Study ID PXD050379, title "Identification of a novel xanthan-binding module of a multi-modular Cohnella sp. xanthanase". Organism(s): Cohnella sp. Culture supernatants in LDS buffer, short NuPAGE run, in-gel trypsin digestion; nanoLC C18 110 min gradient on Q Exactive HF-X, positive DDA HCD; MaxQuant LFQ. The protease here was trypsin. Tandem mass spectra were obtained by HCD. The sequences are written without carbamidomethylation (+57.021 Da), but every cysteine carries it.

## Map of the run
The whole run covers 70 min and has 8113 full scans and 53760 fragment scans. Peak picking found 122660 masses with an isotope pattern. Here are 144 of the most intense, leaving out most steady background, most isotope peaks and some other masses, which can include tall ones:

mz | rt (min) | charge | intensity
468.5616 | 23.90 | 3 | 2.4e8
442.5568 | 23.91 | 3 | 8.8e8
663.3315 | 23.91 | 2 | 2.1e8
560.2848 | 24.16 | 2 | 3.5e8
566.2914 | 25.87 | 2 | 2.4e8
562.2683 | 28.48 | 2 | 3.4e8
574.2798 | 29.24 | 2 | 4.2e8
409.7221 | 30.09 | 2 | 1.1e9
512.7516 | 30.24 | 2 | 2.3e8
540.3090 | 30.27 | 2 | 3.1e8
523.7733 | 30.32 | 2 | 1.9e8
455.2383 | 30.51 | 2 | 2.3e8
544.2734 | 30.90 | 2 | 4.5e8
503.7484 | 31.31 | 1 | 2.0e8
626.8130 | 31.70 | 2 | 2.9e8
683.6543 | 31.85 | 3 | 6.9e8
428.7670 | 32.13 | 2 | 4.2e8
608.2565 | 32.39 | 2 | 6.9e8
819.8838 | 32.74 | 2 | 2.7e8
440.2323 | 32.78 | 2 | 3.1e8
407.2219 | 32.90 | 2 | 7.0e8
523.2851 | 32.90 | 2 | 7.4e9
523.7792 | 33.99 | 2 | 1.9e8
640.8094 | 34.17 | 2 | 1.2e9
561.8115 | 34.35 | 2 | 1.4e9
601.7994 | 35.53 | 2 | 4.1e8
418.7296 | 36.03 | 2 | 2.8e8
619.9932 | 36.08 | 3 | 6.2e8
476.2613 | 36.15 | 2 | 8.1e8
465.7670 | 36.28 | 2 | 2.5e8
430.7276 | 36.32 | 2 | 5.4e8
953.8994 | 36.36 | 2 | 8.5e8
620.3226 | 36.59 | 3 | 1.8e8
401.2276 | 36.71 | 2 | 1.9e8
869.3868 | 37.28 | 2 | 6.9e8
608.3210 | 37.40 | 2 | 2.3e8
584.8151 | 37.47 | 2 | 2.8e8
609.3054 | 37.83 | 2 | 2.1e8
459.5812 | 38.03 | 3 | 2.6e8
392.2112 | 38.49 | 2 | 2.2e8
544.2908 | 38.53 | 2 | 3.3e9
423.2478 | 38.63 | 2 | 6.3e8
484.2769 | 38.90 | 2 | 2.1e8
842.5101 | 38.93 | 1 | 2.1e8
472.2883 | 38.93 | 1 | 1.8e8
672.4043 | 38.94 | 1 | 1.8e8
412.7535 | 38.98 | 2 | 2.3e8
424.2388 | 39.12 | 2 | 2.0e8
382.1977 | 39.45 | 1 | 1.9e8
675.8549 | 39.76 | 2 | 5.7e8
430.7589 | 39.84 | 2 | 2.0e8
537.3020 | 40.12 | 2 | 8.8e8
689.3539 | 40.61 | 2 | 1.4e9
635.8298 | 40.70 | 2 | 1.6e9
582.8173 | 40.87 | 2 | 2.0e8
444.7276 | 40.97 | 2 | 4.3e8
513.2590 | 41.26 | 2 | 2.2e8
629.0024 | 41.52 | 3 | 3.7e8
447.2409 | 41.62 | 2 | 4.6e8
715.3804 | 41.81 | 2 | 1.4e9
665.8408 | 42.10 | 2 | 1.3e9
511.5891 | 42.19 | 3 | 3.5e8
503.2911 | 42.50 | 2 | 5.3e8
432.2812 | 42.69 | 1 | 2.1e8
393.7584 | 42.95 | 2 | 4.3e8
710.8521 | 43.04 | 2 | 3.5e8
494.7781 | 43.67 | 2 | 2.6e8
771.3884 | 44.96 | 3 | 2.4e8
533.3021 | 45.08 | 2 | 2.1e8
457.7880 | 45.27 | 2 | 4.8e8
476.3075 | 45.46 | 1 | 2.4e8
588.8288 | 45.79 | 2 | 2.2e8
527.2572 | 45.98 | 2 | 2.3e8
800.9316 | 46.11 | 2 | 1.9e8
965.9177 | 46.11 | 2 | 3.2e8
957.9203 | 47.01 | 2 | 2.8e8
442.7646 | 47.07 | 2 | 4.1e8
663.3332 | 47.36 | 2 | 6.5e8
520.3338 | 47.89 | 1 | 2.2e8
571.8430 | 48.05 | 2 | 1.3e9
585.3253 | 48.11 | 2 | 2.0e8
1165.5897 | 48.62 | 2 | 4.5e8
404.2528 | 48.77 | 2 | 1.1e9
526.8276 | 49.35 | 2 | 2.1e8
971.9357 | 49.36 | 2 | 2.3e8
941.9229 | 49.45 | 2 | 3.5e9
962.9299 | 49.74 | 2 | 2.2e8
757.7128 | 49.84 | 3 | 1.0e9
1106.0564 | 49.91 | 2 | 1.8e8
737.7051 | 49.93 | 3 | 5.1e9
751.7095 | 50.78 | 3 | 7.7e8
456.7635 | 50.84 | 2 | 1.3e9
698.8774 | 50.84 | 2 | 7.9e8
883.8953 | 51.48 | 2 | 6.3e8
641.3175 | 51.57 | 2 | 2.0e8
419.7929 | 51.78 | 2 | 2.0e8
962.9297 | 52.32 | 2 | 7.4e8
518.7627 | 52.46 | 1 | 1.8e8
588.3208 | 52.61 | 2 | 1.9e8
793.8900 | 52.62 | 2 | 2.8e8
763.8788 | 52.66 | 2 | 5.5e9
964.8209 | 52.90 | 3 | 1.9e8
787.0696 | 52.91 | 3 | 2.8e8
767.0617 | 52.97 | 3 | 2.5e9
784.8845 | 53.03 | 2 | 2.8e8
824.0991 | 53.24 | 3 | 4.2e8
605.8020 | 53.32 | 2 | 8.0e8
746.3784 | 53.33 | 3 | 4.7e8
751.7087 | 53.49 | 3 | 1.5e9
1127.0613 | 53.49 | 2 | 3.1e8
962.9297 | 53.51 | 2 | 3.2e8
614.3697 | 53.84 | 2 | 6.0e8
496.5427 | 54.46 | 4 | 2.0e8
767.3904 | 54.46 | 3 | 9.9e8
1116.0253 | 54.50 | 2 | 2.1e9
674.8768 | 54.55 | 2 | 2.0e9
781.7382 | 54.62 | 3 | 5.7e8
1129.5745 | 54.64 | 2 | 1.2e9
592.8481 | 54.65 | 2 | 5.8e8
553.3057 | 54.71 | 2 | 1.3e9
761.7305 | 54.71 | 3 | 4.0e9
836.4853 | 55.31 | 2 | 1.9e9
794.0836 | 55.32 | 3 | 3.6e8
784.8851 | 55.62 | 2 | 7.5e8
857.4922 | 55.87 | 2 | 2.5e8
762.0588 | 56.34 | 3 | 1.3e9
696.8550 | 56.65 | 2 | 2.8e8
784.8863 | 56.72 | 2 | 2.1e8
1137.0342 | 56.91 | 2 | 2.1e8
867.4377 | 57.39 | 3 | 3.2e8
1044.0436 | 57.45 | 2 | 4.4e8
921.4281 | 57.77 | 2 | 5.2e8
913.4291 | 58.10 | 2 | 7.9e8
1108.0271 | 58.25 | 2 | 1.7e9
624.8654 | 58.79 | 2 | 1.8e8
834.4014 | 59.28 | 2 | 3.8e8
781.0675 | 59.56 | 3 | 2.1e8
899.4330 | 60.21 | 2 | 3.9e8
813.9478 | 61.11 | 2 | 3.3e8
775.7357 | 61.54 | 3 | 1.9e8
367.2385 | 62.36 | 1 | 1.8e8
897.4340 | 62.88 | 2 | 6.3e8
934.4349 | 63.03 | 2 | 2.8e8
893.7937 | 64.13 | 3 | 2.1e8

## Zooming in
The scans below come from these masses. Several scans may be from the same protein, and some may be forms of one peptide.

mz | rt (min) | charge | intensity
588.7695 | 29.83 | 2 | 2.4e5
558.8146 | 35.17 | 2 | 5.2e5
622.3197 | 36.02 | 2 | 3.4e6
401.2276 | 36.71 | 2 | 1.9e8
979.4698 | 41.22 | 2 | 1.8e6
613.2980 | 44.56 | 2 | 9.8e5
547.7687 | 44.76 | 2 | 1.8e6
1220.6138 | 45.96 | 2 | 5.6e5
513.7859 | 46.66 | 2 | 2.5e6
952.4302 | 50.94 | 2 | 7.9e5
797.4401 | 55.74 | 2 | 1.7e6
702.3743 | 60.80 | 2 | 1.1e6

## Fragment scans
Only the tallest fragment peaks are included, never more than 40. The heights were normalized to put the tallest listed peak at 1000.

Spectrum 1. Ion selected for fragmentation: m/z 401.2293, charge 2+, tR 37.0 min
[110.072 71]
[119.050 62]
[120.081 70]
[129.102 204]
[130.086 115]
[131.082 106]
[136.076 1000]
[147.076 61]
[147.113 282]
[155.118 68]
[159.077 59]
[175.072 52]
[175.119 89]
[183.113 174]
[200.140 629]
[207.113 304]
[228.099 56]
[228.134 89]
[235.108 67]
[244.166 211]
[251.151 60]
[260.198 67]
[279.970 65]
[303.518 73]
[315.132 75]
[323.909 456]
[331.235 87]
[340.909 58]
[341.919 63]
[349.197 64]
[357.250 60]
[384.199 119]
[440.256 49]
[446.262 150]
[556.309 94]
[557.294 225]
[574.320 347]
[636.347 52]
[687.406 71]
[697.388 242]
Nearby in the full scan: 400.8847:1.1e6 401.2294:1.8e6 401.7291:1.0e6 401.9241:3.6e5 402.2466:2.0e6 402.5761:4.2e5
Match: no confident match

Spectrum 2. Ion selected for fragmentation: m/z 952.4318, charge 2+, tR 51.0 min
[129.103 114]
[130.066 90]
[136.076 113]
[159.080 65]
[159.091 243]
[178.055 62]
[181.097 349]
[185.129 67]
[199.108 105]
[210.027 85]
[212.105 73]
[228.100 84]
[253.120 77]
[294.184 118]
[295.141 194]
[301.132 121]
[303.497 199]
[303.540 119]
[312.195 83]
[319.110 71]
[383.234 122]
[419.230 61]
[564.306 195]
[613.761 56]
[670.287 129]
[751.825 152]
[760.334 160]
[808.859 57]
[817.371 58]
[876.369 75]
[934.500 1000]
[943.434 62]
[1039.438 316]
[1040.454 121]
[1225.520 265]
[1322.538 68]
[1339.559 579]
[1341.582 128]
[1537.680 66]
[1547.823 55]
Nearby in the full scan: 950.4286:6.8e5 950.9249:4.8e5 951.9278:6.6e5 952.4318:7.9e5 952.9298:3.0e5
Match: KGDNASDSTYWNPTIAY via the M+1 peak (0.90)
Source protein: Uncharacterized protein (KB449_06030, A0ABT6TCF1, Cohnella hashimotonis)
Fragment matches:
y2 253.120
y5 564.306
b9 876.369
b10 1039.438
b11 1225.520
b12 1339.559
b12²⁺ 670.287
b14 1537.680
b12-NH3 1322.538
b14-H2O²⁺ 760.334
b15-NH3²⁺ 817.371
precursor-NH3²⁺ 943.434
PTI-H2O internal 294.184
PTI internal 312.195
PTIA internal 383.234
imm Y 136.076
imm W 159.091

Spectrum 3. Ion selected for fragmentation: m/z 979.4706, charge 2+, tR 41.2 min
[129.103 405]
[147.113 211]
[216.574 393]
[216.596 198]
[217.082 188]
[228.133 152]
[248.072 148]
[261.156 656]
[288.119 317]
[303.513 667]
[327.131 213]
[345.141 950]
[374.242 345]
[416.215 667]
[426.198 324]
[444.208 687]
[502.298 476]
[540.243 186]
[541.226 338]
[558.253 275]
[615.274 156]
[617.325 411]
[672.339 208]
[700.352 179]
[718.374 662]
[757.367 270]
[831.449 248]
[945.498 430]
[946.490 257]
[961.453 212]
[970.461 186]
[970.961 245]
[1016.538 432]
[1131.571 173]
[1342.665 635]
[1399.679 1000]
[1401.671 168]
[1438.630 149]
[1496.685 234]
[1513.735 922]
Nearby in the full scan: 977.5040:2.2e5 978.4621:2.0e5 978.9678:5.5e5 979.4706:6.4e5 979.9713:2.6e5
Match: TDAGVNGPNDANLTDQLNK via the M+1 peak (0.99)
Source protein: Uncharacterized protein (KB449_06030, A0ABT6TCF1, Cohnella hashimotonis)
Fragment matches:
y1 147.113
y2 261.156
y3 374.242
y4 502.298
y5 617.325
y6 718.374
y7 831.449
y8 945.498
y9 1016.538
y10 1131.571
y12 1342.665
y13 1399.679
y13²⁺ 700.352
y14 1513.735
y14²⁺ 757.367
b2 217.082
b3 288.119
b4 345.141
b5 444.208
b6 558.253
b7 615.274
y1-H2O 129.103
y14-NH3 1496.685
b4-H2O 327.131
b5-H2O 426.198
b6-H2O 540.243
b6-NH3 541.226
b15-NH3 1438.630
a5 416.215
precursor-NH3²⁺ 970.461
NL internal 228.133
precursor-NH3²⁺ isotope 970.961

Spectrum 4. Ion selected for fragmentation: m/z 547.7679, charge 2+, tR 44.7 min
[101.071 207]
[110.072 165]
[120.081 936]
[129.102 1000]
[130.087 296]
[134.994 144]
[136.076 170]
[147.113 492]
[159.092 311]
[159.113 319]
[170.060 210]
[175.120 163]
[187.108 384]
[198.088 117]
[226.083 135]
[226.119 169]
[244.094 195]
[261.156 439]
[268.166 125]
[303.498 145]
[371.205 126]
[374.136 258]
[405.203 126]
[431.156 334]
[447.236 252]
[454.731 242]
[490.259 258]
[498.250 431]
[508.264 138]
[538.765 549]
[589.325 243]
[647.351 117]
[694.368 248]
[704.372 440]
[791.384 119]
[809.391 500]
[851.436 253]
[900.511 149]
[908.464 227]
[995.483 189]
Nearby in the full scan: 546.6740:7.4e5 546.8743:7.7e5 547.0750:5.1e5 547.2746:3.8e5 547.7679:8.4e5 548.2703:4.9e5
Match: QDFGVTWNK (0.99)
Source protein: Uncharacterized protein (KB449_06030, A0ABT6TCF1, Cohnella hashimotonis)
Fragment matches:
y1 147.113
y2 261.156
y3 447.236
y5 647.351
y6 704.372
y7 851.436
b2 244.094
y1-H2O 129.102
y1-NH3 130.087
b2-H2O 226.083
b3-NH3 374.136
b4-NH3 431.156
a1 101.071
precursor-H2O²⁺ 538.765
imm F 120.081
imm W 159.092

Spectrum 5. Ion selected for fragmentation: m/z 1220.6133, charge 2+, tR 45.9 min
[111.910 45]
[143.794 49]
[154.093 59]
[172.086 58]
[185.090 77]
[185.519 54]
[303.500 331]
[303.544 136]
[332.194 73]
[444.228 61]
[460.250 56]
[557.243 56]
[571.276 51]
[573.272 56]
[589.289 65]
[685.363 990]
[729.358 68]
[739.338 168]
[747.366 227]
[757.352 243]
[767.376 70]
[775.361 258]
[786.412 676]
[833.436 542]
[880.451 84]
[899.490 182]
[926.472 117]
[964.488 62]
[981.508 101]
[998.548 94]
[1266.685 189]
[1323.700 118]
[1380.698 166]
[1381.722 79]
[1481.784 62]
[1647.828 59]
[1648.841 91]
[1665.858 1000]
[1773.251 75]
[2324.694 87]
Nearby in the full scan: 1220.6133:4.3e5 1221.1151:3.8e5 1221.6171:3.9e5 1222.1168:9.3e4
Match: VTTETGWPSTGGPGNVITPQQQGK (0.99)
Source protein: Uncharacterized protein (KB449_06030, A0ABT6TCF1, Cohnella hashimotonis)
Fragment matches:
y3 332.194
y4 460.250
y6 685.363
y7 786.412
y8 899.490
y9 998.548
y12 1266.685
y13 1323.700
y15 1481.784
y17 1665.858
y17²⁺ 833.436
y18²⁺ 926.472
b6 589.289
b7 775.361
y17-H2O 1647.828
y17-NH3 1648.841
b6-H2O 571.276
b7-H2O 757.352
a7 747.366

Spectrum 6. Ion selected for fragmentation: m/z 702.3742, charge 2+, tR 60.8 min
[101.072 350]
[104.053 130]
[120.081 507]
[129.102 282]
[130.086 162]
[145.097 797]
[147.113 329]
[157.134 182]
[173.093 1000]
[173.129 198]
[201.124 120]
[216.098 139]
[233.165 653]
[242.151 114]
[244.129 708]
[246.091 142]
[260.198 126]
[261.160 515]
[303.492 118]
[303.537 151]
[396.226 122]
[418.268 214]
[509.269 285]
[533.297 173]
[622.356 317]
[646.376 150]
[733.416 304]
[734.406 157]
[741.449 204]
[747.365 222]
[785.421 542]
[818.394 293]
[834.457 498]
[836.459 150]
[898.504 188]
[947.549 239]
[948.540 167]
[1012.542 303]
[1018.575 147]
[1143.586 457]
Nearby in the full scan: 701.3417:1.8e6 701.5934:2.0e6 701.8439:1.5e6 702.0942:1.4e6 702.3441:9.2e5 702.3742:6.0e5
Match: LFMNLYLSQFK (0.99)
Source protein: Uncharacterized protein (KB449_06030, A0ABT6TCF1, Cohnella hashimotonis)
Fragment matches:
y1 147.113
y4 509.269
y5 622.356
y6 785.421
y7 898.504
y8 1012.542
y9 1143.586
b2 261.160
y1-H2O 129.102
y1-NH3 130.086
a2 233.165
imm Q 101.072
imm M 104.053
imm F 120.081

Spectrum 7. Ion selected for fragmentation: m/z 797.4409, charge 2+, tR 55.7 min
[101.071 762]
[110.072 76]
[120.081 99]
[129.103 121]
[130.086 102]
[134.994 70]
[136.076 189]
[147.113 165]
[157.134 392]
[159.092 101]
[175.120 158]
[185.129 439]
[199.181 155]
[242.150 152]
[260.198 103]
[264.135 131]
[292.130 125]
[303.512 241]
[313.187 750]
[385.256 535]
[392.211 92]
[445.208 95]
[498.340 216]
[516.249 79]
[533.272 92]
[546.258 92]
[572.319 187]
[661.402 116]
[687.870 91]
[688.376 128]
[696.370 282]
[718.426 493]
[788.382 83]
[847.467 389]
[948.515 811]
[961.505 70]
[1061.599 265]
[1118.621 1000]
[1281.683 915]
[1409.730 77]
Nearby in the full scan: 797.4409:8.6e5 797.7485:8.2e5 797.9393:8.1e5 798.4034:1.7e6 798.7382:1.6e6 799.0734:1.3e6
Match: ALQYGLTEGYLPLR (0.99)
Source protein: PLP-dependent aminotransferase family protein (KB449_19495, A0ABT6TML6, Cohnella hashimotonis)
Fragment matches:
y1 175.120
y3 385.256
y4 498.340
y5 661.402
y6 718.426
y7 847.467
y8 948.515
y9 1061.599
y10 1118.621
y11 1281.683
y12 1409.730
b2 185.129
b3 313.187
b5 533.272
y12-H2O²⁺ 696.370
b5-NH3 516.249
a2 157.134
LQ internal 242.150
QY-CO internal 264.135
QY internal 292.130
imm Q 101.071
imm Y 136.076

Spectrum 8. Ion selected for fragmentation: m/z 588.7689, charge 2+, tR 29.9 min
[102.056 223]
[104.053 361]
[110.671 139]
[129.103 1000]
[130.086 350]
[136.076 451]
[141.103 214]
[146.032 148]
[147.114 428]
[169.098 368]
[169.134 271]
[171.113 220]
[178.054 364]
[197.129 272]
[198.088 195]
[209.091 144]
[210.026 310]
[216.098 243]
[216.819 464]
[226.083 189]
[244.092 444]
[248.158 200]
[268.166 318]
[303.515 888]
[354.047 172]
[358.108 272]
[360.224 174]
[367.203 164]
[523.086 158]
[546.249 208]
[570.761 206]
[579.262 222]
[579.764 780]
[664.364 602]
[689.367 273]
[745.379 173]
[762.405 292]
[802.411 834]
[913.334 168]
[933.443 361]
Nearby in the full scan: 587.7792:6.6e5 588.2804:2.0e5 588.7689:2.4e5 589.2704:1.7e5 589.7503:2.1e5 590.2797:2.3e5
Match: QDMGGGDGVNVK (0.90)
Source protein: Uncharacterized protein (KB449_06030, A0ABT6TCF1, Cohnella hashimotonis)
Fragment matches:
y1 147.114
y3 360.224
y8 745.379
y9 802.411
y10 933.443
b2 244.092
y1-H2O 129.103
y1-NH3 130.086
b2-H2O 226.083
b3-NH3 358.108
b10-H2O 913.334
a2 216.098
precursor-H2O²⁺ 579.764
imm M 104.053

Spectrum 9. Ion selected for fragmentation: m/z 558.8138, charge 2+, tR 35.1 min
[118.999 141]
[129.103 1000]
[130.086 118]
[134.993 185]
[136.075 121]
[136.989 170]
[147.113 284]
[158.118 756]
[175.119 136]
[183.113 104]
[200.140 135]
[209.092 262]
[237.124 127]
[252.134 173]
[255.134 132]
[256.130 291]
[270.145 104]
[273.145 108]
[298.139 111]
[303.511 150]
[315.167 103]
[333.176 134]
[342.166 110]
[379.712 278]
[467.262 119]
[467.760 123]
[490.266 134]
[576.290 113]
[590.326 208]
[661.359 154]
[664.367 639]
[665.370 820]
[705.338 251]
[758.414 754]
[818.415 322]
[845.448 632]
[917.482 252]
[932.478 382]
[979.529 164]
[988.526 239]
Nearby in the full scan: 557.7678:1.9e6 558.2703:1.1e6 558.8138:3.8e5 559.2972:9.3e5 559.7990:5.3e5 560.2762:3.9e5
Match: KAVLELCQR (0.90)
Source protein: PLP-dependent aminotransferase family protein (KB449_19495, A0ABT6TML6, Cohnella hashimotonis)
Fragment matches:
y1 175.119
y4 576.290
y5 705.338
y6 818.415
y7 917.482
y8 988.526
b2 200.140
b2-NH3 183.113

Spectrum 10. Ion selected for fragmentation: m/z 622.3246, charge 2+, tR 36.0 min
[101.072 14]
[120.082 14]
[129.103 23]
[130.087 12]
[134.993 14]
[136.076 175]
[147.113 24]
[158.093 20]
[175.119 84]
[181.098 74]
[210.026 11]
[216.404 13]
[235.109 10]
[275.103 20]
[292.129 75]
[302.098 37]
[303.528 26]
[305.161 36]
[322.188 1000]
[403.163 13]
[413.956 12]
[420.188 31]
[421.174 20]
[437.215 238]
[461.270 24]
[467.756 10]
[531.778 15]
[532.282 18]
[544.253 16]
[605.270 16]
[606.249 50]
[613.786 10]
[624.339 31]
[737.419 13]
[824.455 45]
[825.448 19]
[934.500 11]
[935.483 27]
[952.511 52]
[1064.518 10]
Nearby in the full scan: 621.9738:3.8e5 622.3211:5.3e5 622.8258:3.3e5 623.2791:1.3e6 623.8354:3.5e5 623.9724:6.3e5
Match: YQQSLYSQVK (0.90)
Source protein: Uncharacterized protein (KB449_06030, A0ABT6TCF1, Cohnella hashimotonis)
Fragment matches:
y1 147.113
y4 461.270
y5 624.339
y6 737.419
y7 824.455
y8 952.511
b2 292.129
b3 420.188
y1-H2O 129.103
y1-NH3 130.087
y8-H2O 934.500
y8-NH3 935.483
y8-H2O²⁺ 467.756
y9-H2O²⁺ 531.778
b2-NH3 275.103
b3-NH3 403.163
imm Q 101.072
imm Y 136.076
y9-H2O²⁺ isotope 532.282

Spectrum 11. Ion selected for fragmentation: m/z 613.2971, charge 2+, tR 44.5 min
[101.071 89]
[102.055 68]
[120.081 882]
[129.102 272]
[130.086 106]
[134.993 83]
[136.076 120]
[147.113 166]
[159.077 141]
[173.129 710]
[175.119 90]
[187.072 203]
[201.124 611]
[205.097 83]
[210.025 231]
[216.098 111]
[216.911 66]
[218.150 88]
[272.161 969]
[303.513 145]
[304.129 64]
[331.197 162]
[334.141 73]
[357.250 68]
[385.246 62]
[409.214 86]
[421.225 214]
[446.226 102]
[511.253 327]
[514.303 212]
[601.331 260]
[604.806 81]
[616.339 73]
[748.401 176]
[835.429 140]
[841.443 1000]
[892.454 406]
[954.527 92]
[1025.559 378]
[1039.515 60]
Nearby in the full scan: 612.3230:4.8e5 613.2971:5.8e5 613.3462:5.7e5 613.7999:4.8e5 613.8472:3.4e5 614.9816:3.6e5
Match: N(+0.98)AFGSFSPAQAK (0.98)
Source protein: M3 family oligoendopeptidase (KB449_04610, A0ABT6TD37, Cohnella hashimotonis)
Fragment matches:
y1 147.113
y2 218.150
y5 514.303
y6 601.331
y7 748.401
y8 835.429
y9 892.454
y10 1039.515
b2 187.072
b3 334.141
y1-H2O 129.102
y1-NH3 130.086
y2-NH3 201.124
y8-H2O²⁺ 409.214
a2 159.077
FG internal 205.097
imm Q 101.071
imm F 120.081

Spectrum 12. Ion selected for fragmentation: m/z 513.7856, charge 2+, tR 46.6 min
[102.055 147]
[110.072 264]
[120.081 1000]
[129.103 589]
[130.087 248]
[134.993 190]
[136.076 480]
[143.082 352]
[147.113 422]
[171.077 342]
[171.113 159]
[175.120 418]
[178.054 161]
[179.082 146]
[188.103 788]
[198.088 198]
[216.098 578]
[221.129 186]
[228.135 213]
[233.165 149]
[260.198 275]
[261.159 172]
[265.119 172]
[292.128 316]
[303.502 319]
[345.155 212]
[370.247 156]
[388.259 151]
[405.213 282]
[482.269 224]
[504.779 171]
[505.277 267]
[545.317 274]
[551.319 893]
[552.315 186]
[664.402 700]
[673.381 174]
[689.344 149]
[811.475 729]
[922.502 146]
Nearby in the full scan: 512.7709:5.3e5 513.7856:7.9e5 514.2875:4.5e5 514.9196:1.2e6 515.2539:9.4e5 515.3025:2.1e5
Match: NTFIYQIK (0.99)
Source protein: Uncharacterized protein (KB449_06030, A0ABT6TCF1, Cohnella hashimotonis)
Fragment matches:
y1 147.113
y2 260.198
y3 388.259
y4 551.319
y5 664.402
y6 811.475
b2 216.098
y1-H2O 129.103
y1-NH3 130.087
y3-H2O 370.247
b2-H2O 198.088
b3-H2O 345.155
a2 188.103
precursor-H2O²⁺ 504.779
precursor-NH3²⁺ 505.277
FI-CO internal 233.165
FI internal 261.159
YQ internal 292.128
IYQ internal 405.213
imm F 120.081
imm Y 136.076

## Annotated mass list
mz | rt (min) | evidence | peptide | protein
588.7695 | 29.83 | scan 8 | QDMGGGDGVNVK | Uncharacterized protein (A0ABT6TCF1)
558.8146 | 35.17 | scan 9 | KAVLELCQR | PLP-dependent aminotransferase family protein (A0ABT6TML6)
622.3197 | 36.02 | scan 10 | YQQSLYSQVK | Uncharacterized protein (A0ABT6TCF1)
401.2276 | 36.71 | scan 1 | unlabelled | -
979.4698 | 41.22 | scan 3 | TDAGVNGPNDANLTDQLNK via the M+1 peak | Uncharacterized protein (A0ABT6TCF1)
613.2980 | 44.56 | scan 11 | N(+0.98)AFGSFSPAQAK | M3 family oligoendopeptidase (A0ABT6TD37)
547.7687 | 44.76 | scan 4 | QDFGVTWNK | Uncharacterized protein (A0ABT6TCF1)
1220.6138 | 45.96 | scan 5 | VTTETGWPSTGGPGNVITPQQQGK | Uncharacterized protein (A0ABT6TCF1)
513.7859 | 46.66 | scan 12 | NTFIYQIK | Uncharacterized protein (A0ABT6TCF1)
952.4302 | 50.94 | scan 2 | KGDNASDSTYWNPTIAY via the M+1 peak | Uncharacterized protein (A0ABT6TCF1)
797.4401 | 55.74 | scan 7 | ALQYGLTEGYLPLR | PLP-dependent aminotransferase family protein (A0ABT6TML6)
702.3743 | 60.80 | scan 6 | LFMNLYLSQFK | Uncharacterized protein (A0ABT6TCF1)

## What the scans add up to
- Scans 2, 3, 4, 5, 6, 8, 10 and 12: 8 peptides of Uncharacterized protein (KB449_06030, A0ABT6TCF1, Cohnella hashimotonis). These scans cover residues 102-120, 163-172, 259-267, 283-317, 322-329, 542-553 and 753-769 of its 769 residues.
- Scans 7 and 9: 2 peptides of PLP-dependent aminotransferase family protein (KB449_19495, A0ABT6TML6, Cohnella hashimotonis). These scans cover residues 61-74 and 185-193 of its 399 residues.